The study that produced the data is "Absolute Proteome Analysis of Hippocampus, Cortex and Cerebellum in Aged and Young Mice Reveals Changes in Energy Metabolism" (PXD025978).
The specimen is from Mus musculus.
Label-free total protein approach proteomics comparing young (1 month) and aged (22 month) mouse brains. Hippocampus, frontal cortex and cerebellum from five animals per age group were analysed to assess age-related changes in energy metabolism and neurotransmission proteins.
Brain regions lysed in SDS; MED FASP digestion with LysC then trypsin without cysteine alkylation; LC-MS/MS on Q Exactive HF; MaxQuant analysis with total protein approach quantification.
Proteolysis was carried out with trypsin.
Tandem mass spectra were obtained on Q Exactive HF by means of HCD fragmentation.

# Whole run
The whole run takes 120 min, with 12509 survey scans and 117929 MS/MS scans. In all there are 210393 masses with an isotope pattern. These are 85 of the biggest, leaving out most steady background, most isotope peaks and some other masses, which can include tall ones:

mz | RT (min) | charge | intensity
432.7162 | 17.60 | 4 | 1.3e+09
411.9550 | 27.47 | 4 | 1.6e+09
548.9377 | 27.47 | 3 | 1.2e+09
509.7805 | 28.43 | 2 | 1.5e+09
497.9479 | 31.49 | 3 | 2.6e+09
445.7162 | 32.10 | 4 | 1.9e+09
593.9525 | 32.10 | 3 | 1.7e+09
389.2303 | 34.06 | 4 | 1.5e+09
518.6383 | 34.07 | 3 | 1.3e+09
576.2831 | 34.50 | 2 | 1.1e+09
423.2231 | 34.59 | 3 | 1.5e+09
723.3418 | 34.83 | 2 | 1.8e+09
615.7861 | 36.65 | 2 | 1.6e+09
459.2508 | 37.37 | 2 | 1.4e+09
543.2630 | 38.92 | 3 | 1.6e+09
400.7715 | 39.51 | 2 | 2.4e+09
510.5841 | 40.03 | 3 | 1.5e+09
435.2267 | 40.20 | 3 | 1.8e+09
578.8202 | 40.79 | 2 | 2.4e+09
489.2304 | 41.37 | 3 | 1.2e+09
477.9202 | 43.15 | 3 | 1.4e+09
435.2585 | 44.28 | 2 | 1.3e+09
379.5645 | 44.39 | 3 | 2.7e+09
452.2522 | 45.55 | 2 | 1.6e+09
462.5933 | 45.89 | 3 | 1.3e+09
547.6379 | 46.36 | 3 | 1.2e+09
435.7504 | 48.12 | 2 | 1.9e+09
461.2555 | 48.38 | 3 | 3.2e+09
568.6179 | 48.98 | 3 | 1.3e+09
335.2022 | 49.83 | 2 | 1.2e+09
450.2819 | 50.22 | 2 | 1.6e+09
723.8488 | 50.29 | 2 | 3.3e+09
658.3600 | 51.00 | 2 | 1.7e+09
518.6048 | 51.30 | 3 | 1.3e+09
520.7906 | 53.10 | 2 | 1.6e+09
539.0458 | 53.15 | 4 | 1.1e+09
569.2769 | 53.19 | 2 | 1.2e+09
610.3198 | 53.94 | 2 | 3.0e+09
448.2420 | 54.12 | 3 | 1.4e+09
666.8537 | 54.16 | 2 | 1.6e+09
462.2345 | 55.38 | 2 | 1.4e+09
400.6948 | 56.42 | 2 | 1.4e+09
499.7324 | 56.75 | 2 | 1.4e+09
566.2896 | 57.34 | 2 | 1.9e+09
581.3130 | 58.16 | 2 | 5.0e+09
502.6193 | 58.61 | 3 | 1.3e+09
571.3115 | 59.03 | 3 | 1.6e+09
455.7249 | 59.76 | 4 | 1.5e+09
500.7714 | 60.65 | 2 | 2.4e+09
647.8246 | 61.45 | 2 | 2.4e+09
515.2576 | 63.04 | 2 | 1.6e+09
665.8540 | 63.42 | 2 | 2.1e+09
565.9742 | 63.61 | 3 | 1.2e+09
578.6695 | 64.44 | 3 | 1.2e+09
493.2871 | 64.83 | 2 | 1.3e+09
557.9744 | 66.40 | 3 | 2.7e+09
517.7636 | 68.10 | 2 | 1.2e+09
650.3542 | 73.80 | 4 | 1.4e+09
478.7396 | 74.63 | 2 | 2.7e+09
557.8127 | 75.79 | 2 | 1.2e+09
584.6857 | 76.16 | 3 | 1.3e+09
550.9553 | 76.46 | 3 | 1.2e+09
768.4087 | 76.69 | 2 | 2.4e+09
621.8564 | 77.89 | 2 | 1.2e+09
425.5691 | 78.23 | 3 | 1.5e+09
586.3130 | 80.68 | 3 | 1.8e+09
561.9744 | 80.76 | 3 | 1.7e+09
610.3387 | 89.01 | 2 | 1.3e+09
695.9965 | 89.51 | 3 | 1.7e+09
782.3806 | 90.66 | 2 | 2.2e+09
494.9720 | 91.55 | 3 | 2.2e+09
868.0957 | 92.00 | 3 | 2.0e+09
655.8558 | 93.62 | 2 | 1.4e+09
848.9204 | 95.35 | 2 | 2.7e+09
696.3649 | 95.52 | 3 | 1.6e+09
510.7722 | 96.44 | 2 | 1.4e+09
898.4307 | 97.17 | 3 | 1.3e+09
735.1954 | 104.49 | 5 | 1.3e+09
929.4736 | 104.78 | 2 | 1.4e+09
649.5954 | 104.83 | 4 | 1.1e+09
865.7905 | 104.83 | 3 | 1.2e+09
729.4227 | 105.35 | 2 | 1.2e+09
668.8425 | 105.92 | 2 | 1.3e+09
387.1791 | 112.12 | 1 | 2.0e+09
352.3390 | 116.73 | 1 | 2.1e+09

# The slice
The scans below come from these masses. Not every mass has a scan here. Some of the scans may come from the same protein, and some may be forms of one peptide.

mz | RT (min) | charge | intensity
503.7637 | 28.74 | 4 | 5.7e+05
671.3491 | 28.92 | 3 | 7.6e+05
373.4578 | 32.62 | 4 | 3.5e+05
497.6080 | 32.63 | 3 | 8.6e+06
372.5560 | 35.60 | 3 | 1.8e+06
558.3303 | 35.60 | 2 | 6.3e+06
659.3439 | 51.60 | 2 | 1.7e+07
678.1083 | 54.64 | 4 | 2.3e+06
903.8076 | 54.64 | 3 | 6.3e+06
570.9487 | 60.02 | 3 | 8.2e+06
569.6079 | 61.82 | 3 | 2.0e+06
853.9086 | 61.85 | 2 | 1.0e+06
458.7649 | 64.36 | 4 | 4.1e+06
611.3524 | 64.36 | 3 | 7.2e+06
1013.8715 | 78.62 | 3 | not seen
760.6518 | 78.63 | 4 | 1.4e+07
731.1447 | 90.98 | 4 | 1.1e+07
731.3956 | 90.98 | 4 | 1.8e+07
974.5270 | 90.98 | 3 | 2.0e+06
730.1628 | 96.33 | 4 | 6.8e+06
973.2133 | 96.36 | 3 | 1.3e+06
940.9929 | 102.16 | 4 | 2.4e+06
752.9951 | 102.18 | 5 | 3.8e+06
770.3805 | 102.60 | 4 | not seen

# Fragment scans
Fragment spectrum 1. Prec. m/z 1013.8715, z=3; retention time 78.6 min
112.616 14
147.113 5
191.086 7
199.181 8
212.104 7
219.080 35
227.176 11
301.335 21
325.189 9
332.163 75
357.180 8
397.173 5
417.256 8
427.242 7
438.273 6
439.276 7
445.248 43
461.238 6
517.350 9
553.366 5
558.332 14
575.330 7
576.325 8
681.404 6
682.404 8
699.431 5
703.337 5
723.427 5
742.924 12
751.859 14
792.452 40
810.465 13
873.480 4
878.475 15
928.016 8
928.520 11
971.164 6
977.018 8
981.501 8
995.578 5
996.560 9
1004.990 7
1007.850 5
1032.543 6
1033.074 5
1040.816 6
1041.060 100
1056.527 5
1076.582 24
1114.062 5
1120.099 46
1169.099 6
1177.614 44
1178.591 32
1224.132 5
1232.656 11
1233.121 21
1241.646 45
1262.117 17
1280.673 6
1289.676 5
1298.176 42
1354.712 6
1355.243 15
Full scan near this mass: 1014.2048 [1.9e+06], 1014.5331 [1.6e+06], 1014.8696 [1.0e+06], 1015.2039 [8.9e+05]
Rank 1: SMIILQDSAPEVGDVPRPAPAATPPERPK
Est. probability: 0.99
From: SH3 and multiple ankyrin repeat domains protein 3 (Shank3, Q4ACU6)
What each peak is: y1 at 147.113, a2 at 191.086, internal-II-28 at 199.181, b2 at 219.080, internal-II at 227.176, b3 at 332.163, a4 at 417.256, b4-18 at 427.242, b4 at 445.248, b5 at 558.332, y6 at 723.427, y14^2 at 742.924, y15^2 at 792.452, y17^2 at 878.475, y18^2 at 928.016, y18^2+i at 928.520, precursor-18^3 at 1007.850, y20-17^2 at 1032.543, y20^2 at 1041.060, b10 at 1056.527, y21^2 at 1076.582, y22^2 at 1120.099, y23-17^2 at 1169.099, y23^2 at 1177.614, y24-18^2 at 1232.656, y24-17^2 at 1233.121, y24^2 at 1241.646, y25-17^2 at 1289.676, y25^2 at 1298.176, y26^2 at 1354.712

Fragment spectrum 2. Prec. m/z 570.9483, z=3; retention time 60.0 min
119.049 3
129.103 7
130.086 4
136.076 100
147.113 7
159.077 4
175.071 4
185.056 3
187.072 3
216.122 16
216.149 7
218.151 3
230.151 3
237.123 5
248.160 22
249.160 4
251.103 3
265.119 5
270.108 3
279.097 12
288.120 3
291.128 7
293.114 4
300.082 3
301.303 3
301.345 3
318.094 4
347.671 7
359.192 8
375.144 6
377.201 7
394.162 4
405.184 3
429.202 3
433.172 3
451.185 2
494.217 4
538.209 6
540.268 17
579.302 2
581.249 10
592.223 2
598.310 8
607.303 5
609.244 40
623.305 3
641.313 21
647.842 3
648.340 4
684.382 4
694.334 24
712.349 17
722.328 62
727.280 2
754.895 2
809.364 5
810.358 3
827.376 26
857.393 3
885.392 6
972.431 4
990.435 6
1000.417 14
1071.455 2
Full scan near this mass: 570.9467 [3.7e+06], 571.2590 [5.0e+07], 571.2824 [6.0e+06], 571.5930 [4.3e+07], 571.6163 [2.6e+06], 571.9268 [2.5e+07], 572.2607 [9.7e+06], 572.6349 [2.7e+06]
Rank 1: DSDVVPFRETPSYAK
Est. probability: 0.90
From: SH3 and multiple ankyrin repeat domains protein 3 (Shank3, Q4ACU6)
What each peak is: y1-18 at 129.103, y1-17 at 130.086, imm(Y) at 136.076, y1 at 147.113, a2 at 175.071, b2-18 at 185.056, y2 at 218.151, b3-18 at 300.082, b3 at 318.094, y10^2 at 598.310, y11^2 at 647.842, y6-18 at 648.340, y13^2 at 754.895
Further peaks fit a co-eluting peptide: DCRYALYDATYETK [z=3] - y2 at 248.160, b3 at 375.144, y3 at 377.201, b4 at 538.209, y4 at 540.268, b5 at 609.244, y5 at 641.313, y6 at 712.349, b6 at 722.328, y7 at 827.376, b7 at 885.392, b8 at 1000.417, b9 at 1071.455

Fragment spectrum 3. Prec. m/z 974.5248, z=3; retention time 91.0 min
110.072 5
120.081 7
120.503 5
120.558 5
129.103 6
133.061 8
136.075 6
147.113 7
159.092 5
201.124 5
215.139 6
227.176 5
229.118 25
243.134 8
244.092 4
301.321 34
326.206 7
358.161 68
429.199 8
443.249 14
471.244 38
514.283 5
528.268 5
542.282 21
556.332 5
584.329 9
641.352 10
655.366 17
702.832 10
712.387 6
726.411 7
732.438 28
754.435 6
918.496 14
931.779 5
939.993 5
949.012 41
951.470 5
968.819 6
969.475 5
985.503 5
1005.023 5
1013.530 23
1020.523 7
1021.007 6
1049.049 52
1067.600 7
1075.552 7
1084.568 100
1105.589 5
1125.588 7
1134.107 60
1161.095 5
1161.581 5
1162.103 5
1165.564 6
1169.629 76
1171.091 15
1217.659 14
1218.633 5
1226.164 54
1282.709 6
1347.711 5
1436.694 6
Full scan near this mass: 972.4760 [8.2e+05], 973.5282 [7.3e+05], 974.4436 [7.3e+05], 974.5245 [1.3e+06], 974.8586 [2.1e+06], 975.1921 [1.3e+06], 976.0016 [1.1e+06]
Rank 1: LDEILAVAAEPTLRPDIADADSRAATVK
Est. probability: 0.90
From: SH3 and multiple ankyrin repeat domains protein 3 (Shank3, Q4ACU6)
What each peak is: y1-18 at 129.103, y1 at 147.113, a2 at 201.124, internal-TL at 215.139, internal-IL at 227.176, b2 at 229.118, internal-EI at 243.134, b3 at 358.161, a4 at 443.249, b4 at 471.244, a5 at 556.332, b5 at 584.329, b6 at 655.366, y7 at 732.438, b7 at 754.435, y9 at 918.496, y18^2 at 949.012, y19-17^2 at 1005.023, y19^2 at 1013.530, y20^2 at 1049.049, y21^2 at 1084.568, y22-17^2 at 1125.588, y22^2 at 1134.107, y23^2 at 1169.629, y12 at 1217.659, y24^2 at 1226.164, y25^2 at 1282.709

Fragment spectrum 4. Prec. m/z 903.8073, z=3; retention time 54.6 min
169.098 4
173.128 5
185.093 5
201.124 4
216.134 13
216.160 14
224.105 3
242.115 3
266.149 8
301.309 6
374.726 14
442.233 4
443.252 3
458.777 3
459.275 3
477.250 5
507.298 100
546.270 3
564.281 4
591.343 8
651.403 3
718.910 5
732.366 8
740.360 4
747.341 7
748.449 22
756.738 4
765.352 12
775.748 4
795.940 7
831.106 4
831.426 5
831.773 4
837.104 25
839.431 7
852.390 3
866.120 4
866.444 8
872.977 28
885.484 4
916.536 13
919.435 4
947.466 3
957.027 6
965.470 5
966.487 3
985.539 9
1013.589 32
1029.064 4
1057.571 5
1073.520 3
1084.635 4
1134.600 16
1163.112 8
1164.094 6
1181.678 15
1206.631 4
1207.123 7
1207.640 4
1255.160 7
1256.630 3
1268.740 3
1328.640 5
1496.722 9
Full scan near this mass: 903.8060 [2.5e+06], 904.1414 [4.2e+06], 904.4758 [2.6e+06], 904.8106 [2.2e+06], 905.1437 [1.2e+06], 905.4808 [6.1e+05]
Rank 1: ISPSGPGGSGPAPGPGPASPAPPAPPPRGPK
Est. probability: 0.99
From: SH3 and multiple ankyrin repeat domains protein 3 (Shank3, Q4ACU6)
What each peak is: internal-PA at 169.098, a2 at 173.128, internal-SP at 185.093, b2 at 201.124, internal-PSG-18 at 224.105, internal-PSG at 242.115, internal-PAP at 266.149, y7^2 at 374.726, b5 at 442.233, y9^2 at 458.777, y9^2+i at 459.275, internal-PAPGPG at 477.250, y10^2 at 507.298, y12^2 at 591.343, y6 at 651.403, y15^2 at 718.910, b9 at 740.360, y7 at 748.449, y17^2 at 795.940, y29^3 at 837.104, y30^3 at 866.120, y19^2 at 872.977, y9 at 916.536, b12-18 at 947.466, y21^2 at 957.027, b12 at 965.470, y22^2 at 985.539, y10 at 1013.589, y23^2 at 1029.064, y24^2 at 1057.571, y11 at 1084.635, y26^2 at 1134.600, y27^2 at 1163.112, y12 at 1181.678, y28^2 at 1206.631, y28^2+i at 1207.123, y29^2 at 1255.160

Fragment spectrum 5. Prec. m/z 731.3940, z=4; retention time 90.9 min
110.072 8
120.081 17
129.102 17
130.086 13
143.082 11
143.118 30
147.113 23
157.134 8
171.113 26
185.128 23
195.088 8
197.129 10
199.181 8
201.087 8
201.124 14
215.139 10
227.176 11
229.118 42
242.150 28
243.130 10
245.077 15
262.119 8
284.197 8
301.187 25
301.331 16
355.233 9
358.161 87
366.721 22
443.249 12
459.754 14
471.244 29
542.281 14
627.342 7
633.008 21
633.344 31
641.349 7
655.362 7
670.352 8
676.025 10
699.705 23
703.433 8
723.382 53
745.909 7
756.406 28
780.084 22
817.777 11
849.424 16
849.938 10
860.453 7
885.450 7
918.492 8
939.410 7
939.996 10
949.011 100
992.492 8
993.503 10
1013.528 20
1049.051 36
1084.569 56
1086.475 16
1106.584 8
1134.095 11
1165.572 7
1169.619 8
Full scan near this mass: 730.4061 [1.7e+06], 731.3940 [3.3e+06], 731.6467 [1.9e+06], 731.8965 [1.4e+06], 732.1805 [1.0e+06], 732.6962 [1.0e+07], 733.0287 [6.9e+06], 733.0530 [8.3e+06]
Rank 1: LDEILAVAAEPTLRPDIADADSRAATVK via the M+1 peak
Est. probability: 0.90
From: SH3 and multiple ankyrin repeat domains protein 3 (Shank3, Q4ACU6)
What each peak is: y1-18 at 129.102, y1-17 at 130.086, internal-AA at 143.082, internal-AV-28 at 143.118, y1 at 147.113, internal-LA-28 at 157.134, internal-AV at 171.113, internal-LA at 185.128, internal-TL-18 at 197.129, internal-IL-28 at 199.181, internal-AE at 201.087, a2 at 201.124, internal-TL at 215.139, internal-IL at 227.176, b2 at 229.118, internal-AVA at 242.150, internal-DE at 245.077, internal-LAV at 284.197, internal-LAVA at 355.233, b3 at 358.161, y7^2 at 366.721, a4 at 443.249, y9^2 at 459.754, b4 at 471.244, y18^3 at 633.008, y18^3+i at 633.344, b6 at 655.362, y19^3 at 676.025, y20^3 at 699.705, y21^3 at 723.382, y22^3 at 756.406, y23^3 at 780.084, y24^3 at 817.777, y9 at 918.492, y18-18^2 at 939.996, y18^2 at 949.011, y19^2 at 1013.528, y20^2 at 1049.051, y21^2 at 1084.569, y22^2 at 1134.095, y23^2 at 1169.619

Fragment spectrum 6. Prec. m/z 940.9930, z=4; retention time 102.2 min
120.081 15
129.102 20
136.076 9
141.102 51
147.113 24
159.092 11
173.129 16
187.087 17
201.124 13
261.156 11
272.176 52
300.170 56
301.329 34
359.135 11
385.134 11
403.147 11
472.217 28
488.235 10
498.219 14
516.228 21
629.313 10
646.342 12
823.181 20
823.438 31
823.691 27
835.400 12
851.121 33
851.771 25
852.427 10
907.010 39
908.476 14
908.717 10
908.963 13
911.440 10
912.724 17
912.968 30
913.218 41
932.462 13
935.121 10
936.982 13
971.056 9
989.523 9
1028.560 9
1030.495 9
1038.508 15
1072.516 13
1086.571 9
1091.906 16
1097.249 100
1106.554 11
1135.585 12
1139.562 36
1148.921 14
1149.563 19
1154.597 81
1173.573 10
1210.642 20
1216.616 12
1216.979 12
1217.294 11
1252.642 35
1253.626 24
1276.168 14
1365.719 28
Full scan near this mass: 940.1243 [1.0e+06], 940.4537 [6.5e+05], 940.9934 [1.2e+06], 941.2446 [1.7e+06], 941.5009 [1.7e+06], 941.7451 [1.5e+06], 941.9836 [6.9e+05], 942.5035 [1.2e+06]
Rank 1: LWGDPVESRGLPGPEDDKPTVISELSSRLQQLNK
Est. probability: 0.90
From: SH3 and multiple ankyrin repeat domains protein 3 (Shank3, Q4ACU6)
What each peak is: y1-18 at 129.102, y1 at 147.113, imm(W) at 159.092, y2 at 261.156, a2 at 272.176, b2 at 300.170, internal-WGD at 359.135, b4 at 472.217, y23^3 at 851.121, y16^2 at 907.010, y33^4 at 912.724, y33^4+i at 912.968, y33^4+2i at 913.218, y17^2 at 971.056, y18^2 at 1028.560, y30^3 at 1097.249, y31^3 at 1135.585, y32^3 at 1154.597, y33^3 at 1216.616, y23^2 at 1276.168

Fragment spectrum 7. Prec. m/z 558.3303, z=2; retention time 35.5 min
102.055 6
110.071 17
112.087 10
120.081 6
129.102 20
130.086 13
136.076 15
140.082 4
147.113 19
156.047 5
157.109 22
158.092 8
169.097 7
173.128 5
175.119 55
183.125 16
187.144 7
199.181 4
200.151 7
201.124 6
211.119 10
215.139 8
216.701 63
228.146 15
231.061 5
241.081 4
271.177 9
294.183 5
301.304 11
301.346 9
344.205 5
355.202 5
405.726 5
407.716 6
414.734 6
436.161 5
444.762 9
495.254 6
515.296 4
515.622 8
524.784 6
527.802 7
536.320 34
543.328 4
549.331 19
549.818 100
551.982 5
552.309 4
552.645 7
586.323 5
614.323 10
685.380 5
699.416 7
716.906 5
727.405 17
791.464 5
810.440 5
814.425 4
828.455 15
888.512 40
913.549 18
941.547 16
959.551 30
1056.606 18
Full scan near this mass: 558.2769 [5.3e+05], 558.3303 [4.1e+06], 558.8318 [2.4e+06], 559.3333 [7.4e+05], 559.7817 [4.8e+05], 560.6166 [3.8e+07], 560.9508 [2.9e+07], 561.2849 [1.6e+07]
Rank 1: RAPSTTLTLR
Est. probability: 0.99
From: SH3 and multiple ankyrin repeat domains protein 3 (Shank3, Q4ACU6)
What each peak is: imm(R-17) at 112.087, y1-18 at 157.109, y1-17 at 158.092, internal-AP at 169.097, y1 at 175.119, internal-TL-28 at 187.144, a2 at 200.151, b2-17 at 211.119, internal-TL at 215.139, b2 at 228.146, y2-17 at 271.177, y6-17^2 at 344.205, b7-18^2 at 355.202, b8-18^2 at 405.726, b8^2 at 414.734, y8^2 at 444.762, precursor-18^2 at 549.331, precursor-17^2 at 549.818, b6 at 614.323, a7 at 699.416, b7 at 727.405, y7 at 791.464, b8-18 at 810.440, b8 at 828.455, y8 at 888.512, a9 at 913.549, b9 at 941.547, y9 at 959.551

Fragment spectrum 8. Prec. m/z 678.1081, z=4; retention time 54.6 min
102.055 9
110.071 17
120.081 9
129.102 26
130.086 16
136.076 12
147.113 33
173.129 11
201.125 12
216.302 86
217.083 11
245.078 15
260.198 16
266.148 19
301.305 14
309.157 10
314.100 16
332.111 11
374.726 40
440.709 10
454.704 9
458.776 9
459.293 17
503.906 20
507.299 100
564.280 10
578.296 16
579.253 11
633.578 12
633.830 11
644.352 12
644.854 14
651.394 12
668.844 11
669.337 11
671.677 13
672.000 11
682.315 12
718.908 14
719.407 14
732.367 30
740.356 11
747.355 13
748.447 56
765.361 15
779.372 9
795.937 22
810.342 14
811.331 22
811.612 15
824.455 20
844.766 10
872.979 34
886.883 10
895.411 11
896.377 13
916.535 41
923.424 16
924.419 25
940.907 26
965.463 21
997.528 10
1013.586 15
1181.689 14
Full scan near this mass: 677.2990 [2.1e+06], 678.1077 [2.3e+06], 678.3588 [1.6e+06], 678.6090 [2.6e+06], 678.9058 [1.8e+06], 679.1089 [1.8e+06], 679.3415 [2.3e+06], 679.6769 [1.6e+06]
The same neutral mass as scan 4, in a different charge state and at about the same time. The peaks in common include that scan's y9, y9^2, y10, y10^2, y12, y15^2, y17^2 and y19^2.
Rank 1: ISPSGPGGSGPAPGPGPASPAPPAPPPRGPK
Est. probability: 0.90
From: SH3 and multiple ankyrin repeat domains protein 3 (Shank3, Q4ACU6)
What each peak is: y1-18 at 129.102, y1-17 at 130.086, y1 at 147.113, a2 at 173.129, b2 at 201.125, internal-PAP at 266.148, internal-PGPG at 309.157, y7^2 at 374.726, y9^2 at 458.776, y10^2 at 507.299, b7-18 at 578.296, y6 at 651.394, y15^2 at 718.908, y15^2+i at 719.407, b9 at 740.356, y7 at 748.447, b10-18 at 779.372, y17^2 at 795.937, y18^2 at 824.455, y19^2 at 872.979, y9 at 916.535, b12 at 965.463, y10 at 1013.586, y12 at 1181.689

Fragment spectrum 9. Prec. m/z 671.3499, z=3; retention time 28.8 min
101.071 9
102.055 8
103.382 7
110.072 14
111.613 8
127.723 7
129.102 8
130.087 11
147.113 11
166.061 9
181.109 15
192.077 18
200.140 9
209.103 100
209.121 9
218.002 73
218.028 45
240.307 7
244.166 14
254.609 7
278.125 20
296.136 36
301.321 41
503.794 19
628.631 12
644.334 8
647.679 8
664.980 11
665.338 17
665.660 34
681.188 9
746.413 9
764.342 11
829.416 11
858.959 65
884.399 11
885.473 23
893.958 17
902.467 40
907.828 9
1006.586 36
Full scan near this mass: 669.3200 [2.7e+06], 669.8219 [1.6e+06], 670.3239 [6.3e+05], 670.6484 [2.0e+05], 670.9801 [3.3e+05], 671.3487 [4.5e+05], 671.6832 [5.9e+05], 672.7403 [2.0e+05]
Rank 1: AHSPQGEGEIPLHRGEAVK
Est. probability: 0.90
From: SH3 and multiple ankyrin repeat domains protein 3 (Shank3, Q4ACU6)
What each peak is: imm(Q) at 101.071, imm(E) at 102.055, imm(H) at 110.072, y1-18 at 129.102, y1-17 at 130.087, y1 at 147.113, a2 at 181.109, b2 at 209.103, b3-18 at 278.125, b3 at 296.136, y9^2 at 503.794, precursor-18^3 at 665.338, y14^2 at 746.413, b8 at 764.342, y16^2 at 858.959, y17-17^2 at 893.958, y17^2 at 902.467, y9 at 1006.586

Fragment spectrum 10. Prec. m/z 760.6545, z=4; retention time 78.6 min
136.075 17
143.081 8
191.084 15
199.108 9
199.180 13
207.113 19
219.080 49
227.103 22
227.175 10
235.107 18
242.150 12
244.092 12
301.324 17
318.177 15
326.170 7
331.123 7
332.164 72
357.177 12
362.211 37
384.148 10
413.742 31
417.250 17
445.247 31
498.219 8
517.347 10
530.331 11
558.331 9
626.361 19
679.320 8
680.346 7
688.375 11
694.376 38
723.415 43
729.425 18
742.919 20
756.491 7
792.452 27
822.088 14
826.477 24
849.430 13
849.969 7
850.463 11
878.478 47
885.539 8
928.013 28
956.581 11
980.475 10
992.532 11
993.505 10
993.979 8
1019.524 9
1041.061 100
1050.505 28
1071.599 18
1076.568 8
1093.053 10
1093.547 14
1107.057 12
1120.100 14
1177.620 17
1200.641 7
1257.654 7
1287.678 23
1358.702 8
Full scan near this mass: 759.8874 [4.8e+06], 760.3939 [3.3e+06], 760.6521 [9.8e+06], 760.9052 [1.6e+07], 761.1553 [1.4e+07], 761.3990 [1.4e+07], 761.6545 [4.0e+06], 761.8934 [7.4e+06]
Same neutral mass as scan 1, in a different charge state and at about the same time. Shared peaks include that scan's y6, y14^2, y15^2, y17^2, y18^2, y20^2, y21^2 and y22^2.
Rank 1: SMIILQDSAPEVGDVPRPAPAATPPERPK
Est. probability: 0.99
From: SH3 and multiple ankyrin repeat domains protein 3 (Shank3, Q4ACU6)
What each peak is: internal-AA at 143.081, a2 at 191.084, internal-TP at 199.108, internal-II-28 at 199.180, b2 at 219.080, internal-PE at 227.103, internal-II at 227.175, internal-LQ at 242.150, internal-QD at 244.092, internal-PEV at 326.170, internal-QDS at 331.123, b3 at 332.164, internal-LQD at 357.177, y6^2 at 362.211, a4 at 417.250, b4 at 445.247, internal-PEVGD at 498.219, b5 at 558.331, y5 at 626.361, y20^3 at 694.376, y6 at 723.415, y14^2 at 742.919, y15^2 at 792.452, y16^2 at 849.969, y16^2+i at 850.463, y17^2 at 878.478, y18^2 at 928.013, y19^2 at 992.532, y20^2 at 1041.061, y21^2 at 1076.568, y22^2 at 1120.100

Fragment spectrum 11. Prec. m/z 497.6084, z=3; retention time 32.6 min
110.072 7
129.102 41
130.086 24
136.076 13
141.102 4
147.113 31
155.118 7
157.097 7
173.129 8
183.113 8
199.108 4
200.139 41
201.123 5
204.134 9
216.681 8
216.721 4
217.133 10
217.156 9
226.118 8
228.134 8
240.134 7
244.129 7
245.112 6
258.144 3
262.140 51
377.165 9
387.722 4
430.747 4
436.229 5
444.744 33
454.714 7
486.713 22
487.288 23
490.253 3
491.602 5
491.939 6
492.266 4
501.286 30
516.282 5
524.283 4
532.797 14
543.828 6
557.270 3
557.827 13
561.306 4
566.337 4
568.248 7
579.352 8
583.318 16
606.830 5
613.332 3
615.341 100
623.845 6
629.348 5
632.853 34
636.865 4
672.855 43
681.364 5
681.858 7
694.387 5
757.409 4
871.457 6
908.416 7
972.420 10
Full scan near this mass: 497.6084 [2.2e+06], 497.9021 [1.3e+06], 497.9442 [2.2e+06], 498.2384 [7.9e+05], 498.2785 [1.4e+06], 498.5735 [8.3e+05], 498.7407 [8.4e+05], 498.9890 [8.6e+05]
Rank 1: RRVYAQNLIDDK
Est. probability: 0.99
From: SH3 and multiple ankyrin repeat domains protein 3 (Shank3, Q4ACU6)
What each peak is: y1-18 at 129.102, y1-17 at 130.086, imm(Y) at 136.076, y1 at 147.113, internal-NL-28 at 200.139, internal-NL at 228.134, y2-18 at 244.129, y2-17 at 245.112, y2 at 262.140, y3 at 377.165, b6^2 at 387.722, b7-17^2 at 436.229, b7^2 at 444.744, y4 at 490.253, precursor-18^3 at 491.602, precursor-18^3+i at 491.939, b8^2 at 501.286, b9^2 at 557.827, b10-17^2 at 606.830, b10^2 at 615.341, b5-17 at 629.348, b11^2 at 672.855, b6-17 at 757.409, b7-17 at 871.457

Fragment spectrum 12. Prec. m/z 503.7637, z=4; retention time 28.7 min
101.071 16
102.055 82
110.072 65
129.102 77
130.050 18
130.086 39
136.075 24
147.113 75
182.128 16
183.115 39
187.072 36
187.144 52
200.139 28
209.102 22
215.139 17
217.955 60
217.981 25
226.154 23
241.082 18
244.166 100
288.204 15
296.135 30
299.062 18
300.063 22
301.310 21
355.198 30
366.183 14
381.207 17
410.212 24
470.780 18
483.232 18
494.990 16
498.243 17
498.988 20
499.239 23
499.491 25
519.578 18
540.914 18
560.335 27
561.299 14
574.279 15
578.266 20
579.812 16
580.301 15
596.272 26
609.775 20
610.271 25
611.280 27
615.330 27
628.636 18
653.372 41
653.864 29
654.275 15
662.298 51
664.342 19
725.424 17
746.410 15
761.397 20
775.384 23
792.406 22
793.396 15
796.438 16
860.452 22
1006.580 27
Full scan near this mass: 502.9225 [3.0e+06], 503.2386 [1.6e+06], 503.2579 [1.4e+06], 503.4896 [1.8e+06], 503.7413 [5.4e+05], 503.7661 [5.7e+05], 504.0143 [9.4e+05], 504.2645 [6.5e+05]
The same neutral mass as scan 9, in a different charge state and at about the same time. Shared peaks include scan 9's b2, b3, y1, y9 and y14^2.
Rank 1: AHSPQGEGEIPLHRGEAVK
Est. probability: 0.99
From: SH3 and multiple ankyrin repeat domains protein 3 (Shank3, Q4ACU6)
What each peak is: imm(Q) at 101.071, imm(E) at 102.055, imm(H) at 110.072, y1-18 at 129.102, y1-17 at 130.086, y1 at 147.113, b2 at 209.102, b3 at 296.135, y10^2 at 560.335, b6 at 578.266, y12^2 at 653.372, y14^2 at 746.410, b15-17^2 at 775.384, y7 at 796.438, y9 at 1006.580

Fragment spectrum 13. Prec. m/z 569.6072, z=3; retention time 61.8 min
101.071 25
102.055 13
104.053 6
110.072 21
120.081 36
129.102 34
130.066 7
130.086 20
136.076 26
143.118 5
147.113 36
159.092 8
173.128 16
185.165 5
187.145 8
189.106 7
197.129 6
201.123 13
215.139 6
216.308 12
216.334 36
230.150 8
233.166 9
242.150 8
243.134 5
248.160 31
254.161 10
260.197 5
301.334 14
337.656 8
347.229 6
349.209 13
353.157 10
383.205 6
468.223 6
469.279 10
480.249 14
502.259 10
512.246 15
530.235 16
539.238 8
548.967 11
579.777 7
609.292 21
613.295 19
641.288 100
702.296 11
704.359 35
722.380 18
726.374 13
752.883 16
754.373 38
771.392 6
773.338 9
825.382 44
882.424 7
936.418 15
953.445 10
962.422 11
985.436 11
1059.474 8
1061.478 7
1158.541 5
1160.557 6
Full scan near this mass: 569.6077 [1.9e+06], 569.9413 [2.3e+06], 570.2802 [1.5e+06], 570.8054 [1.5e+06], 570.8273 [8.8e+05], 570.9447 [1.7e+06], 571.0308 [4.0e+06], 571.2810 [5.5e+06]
Rank 1: RPEEELQCLEMTTK
Est. probability: 0.99
From: Leucine rich repeat containing 7 (Lrrc7, A0A571BEA5)
What each peak is: imm(Q) at 101.071, imm(E) at 102.055, imm(M) at 104.053, y1-18 at 129.102, y1-17 at 130.086, y1 at 147.113, internal-EL-28 at 215.139, y2-18 at 230.150, internal-LQ at 242.150, internal-EL at 243.134, y2 at 248.160, b2 at 254.161, y3 at 349.209, b3 at 383.205, y8-18^2 at 468.223, y4 at 480.249, b4 at 512.246, y5 at 609.292, a5 at 613.295, b5 at 641.288, y6-18 at 704.359, y6 at 722.380, a6 at 726.374, b6 at 754.373, y7 at 825.382, b7 at 882.424, y8-17 at 936.418, y8 at 953.445, b8 at 985.436
Further peaks fit a co-eluting peptide: NTHWYAPPERTESFDVVTK [z=4] - y3 at 347.229, b3 at 353.157, b4 at 539.238, b5 at 702.296, b6 at 773.338

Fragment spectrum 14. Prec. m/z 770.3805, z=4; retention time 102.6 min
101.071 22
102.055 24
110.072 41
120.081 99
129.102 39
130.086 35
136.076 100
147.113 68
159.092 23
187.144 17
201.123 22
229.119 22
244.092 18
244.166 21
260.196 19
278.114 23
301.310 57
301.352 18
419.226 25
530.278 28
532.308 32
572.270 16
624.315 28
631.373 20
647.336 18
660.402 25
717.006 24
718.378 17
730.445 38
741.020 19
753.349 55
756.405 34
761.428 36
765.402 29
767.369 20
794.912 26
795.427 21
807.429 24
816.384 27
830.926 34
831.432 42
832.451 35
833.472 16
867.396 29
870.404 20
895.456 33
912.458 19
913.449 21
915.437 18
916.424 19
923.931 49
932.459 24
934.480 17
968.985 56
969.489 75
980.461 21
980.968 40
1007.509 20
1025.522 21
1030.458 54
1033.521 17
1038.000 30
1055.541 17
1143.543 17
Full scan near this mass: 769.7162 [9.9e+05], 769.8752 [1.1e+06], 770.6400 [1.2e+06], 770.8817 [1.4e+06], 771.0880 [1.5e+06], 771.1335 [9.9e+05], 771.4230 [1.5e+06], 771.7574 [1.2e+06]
Rank 1: no confident match
A peptide near this m/z would explain some peaks: THNSALEYNIFEGMECRGSPLVVISQGK [z=4] - y1 at 147.113, y4 at 419.226, y5 at 532.308, y6 at 631.373, y7 at 730.445, b7 at 753.349, b9 at 1030.458, b10 at 1143.543

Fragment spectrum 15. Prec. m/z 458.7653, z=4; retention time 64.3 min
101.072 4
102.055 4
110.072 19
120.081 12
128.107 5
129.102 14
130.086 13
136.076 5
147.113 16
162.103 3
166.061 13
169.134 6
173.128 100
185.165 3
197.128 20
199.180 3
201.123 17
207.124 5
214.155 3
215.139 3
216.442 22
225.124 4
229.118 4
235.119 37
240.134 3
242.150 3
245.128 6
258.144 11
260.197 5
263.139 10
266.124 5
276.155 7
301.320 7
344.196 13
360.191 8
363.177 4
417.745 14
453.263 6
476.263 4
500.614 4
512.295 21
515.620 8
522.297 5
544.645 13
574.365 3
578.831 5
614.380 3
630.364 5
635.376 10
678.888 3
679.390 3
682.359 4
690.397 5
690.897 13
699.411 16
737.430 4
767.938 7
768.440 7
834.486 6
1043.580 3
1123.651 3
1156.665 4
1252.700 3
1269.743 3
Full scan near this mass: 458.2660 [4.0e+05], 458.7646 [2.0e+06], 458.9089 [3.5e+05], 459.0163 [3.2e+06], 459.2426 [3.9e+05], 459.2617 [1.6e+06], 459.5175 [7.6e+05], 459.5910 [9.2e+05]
Rank 1: SLPHQLLLQRLQEEK
Est. probability: 0.99
From: SH3 and multiple ankyrin repeat domains protein 3 (Shank3, Q4ACU6)
What each peak is: imm(Q) at 101.072, imm(E) at 102.055, imm(H) at 110.072, y1-18 at 129.102, y1-17 at 130.086, y1 at 147.113, a2 at 173.128, b2 at 201.123, internal-PH-28 at 207.124, internal-QL-28 at 214.155, internal-PH at 235.119, internal-QL at 242.150, y2-18 at 258.144, internal-HQ at 266.124, y2 at 276.155, internal-PHQ at 363.177, internal-LPHQ at 476.263, y12^3 at 512.295, y8^2 at 522.297, y13^3 at 544.645, y9^2 at 578.831, y10^2 at 635.376, y11-18^2 at 690.397, y11-17^2 at 690.897, y11^2 at 699.411, y12^2 at 767.938, y12^2+i at 768.440, y8 at 1043.580, y9 at 1156.665, y10 at 1269.743

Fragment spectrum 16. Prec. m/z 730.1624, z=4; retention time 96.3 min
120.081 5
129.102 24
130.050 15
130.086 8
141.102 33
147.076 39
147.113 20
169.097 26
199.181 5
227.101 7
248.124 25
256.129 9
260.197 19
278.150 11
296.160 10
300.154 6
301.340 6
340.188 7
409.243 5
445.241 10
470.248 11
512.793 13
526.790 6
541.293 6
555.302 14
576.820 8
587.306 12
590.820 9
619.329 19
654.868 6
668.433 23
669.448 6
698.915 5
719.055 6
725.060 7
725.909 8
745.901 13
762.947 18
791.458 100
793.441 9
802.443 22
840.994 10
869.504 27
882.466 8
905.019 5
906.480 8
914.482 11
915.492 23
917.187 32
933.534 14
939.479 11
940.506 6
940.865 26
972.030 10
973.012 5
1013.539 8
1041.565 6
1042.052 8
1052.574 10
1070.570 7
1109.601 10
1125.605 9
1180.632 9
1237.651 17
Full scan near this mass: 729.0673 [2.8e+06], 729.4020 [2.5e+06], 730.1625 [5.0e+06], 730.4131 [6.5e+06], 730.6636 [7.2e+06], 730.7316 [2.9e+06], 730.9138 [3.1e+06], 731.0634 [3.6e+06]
Rank 1: PASLERVEGLGAGVGGAGRPFGLTPPTILK
Est. probability: 0.99
From: SH3 and multiple ankyrin repeat domains protein 3 (Shank3, Q4ACU6)
What each peak is: imm(F) at 120.081, y1-18 at 129.102, y1-17 at 130.086, a2 at 141.102, y1 at 147.113, b2 at 169.097, b3 at 256.129, y2 at 260.197, internal-TPP-18 at 278.150, internal-TPP at 296.160, internal-EGL at 300.154, internal-LTPP at 409.243, b9^2 at 470.248, b10^2 at 526.790, b11^2 at 555.302, b12^2 at 590.820, b13^2 at 619.329, y6 at 668.433, y13^2 at 698.915, precursor-17^4 at 725.909, y15^2 at 762.947, y16^2 at 791.458, y17^2 at 840.994, y18^2 at 869.504, b8 at 882.466, y19^2 at 905.019, y28^3 at 917.187, y20^2 at 933.534, y29^3 at 940.865, b10 at 1052.574, b11 at 1109.601, b24^2 at 1125.605, b12 at 1180.632, b13 at 1237.651

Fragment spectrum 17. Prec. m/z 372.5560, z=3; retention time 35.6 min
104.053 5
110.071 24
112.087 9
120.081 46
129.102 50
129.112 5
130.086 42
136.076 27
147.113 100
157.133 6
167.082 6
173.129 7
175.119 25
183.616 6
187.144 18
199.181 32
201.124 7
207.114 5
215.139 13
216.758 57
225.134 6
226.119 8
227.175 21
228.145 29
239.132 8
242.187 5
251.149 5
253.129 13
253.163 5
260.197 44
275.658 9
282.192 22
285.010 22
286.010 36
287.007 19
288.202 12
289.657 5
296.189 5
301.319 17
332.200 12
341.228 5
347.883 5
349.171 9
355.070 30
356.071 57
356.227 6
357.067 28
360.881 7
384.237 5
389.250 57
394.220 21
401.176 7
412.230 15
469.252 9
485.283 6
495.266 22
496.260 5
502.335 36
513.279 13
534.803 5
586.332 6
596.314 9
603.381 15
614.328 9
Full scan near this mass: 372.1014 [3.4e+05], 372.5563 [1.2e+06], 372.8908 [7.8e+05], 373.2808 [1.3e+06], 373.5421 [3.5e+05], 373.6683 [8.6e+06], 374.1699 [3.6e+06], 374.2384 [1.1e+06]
Same neutral mass as scan 7, at another charge and at about the same time. Recurring here: scan 7's b2, b6 and y1.
Rank 1: RAPSTTLTLR
Est. probability: 0.99
From: SH3 and multiple ankyrin repeat domains protein 3 (Shank3, Q4ACU6)
What each peak is: imm(R-17) at 112.087, a1 at 129.112, y1 at 175.119, b2 at 228.145, y2 at 288.202, a4 at 384.237, y3 at 389.250, b4-18 at 394.220, b4 at 412.230, a5 at 485.283, b5-18 at 495.266, y4 at 502.335, b5 at 513.279, a6 at 586.332, b6-18 at 596.314, y5 at 603.381, b6 at 614.328

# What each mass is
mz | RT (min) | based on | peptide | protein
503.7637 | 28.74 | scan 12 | AHSPQGEGEIPLHRGEAVK | Shank3
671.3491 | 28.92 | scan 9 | AHSPQGEGEIPLHRGEAVK | Shank3
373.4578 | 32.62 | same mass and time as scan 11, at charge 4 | RRVYAQNLIDDK | Shank3
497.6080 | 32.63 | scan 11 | RRVYAQNLIDDK | Shank3
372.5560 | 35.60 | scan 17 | RAPSTTLTLR | Shank3
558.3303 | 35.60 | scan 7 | RAPSTTLTLR | Shank3
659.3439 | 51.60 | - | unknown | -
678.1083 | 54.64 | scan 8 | ISPSGPGGSGPAPGPGPASPAPPAPPPRGPK | Shank3
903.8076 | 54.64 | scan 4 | ISPSGPGGSGPAPGPGPASPAPPAPPPRGPK | Shank3
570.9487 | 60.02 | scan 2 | DSDVVPFRETPSYAK | Shank3
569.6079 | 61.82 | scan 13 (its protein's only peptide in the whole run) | RPEEELQCLEMTTK | Lrrc7 (rests on one peptide)
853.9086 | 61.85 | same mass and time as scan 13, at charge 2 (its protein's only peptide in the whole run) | RPEEELQCLEMTTK | Lrrc7 (rests on one peptide)
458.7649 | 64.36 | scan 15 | SLPHQLLLQRLQEEK | Shank3
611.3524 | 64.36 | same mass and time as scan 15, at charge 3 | SLPHQLLLQRLQEEK | Shank3
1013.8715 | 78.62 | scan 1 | SMIILQDSAPEVGDVPRPAPAATPPERPK | Shank3
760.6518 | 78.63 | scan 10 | SMIILQDSAPEVGDVPRPAPAATPPERPK | Shank3
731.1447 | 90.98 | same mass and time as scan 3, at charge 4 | LDEILAVAAEPTLRPDIADADSRAATVK | Shank3
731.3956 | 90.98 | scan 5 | LDEILAVAAEPTLRPDIADADSRAATVK via the M+1 peak | Shank3
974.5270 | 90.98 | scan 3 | LDEILAVAAEPTLRPDIADADSRAATVK | Shank3
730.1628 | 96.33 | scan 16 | PASLERVEGLGAGVGGAGRPFGLTPPTILK | Shank3
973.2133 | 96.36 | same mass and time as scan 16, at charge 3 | PASLERVEGLGAGVGGAGRPFGLTPPTILK | Shank3
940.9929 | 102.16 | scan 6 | LWGDPVESRGLPGPEDDKPTVISELSSRLQQLNK | Shank3
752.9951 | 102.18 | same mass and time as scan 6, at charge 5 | LWGDPVESRGLPGPEDDKPTVISELSSRLQQLNK | Shank3
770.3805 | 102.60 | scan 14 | unknown | -

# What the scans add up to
- Scans 1, 2, 3, 4, 5, 6, 7, 8, 9, 10, 11, 12, 15, 16 and 17: 10 peptides of SH3 and multiple ankyrin repeat domains protein 3 (Shank3, Q4ACU6). These scans cover residues 94-105, 340-354, 394-408, 433-463, 480-498, 682-691, 713-740, 890-918, 1473-1506 and 1581-1610 of its 1730 residues.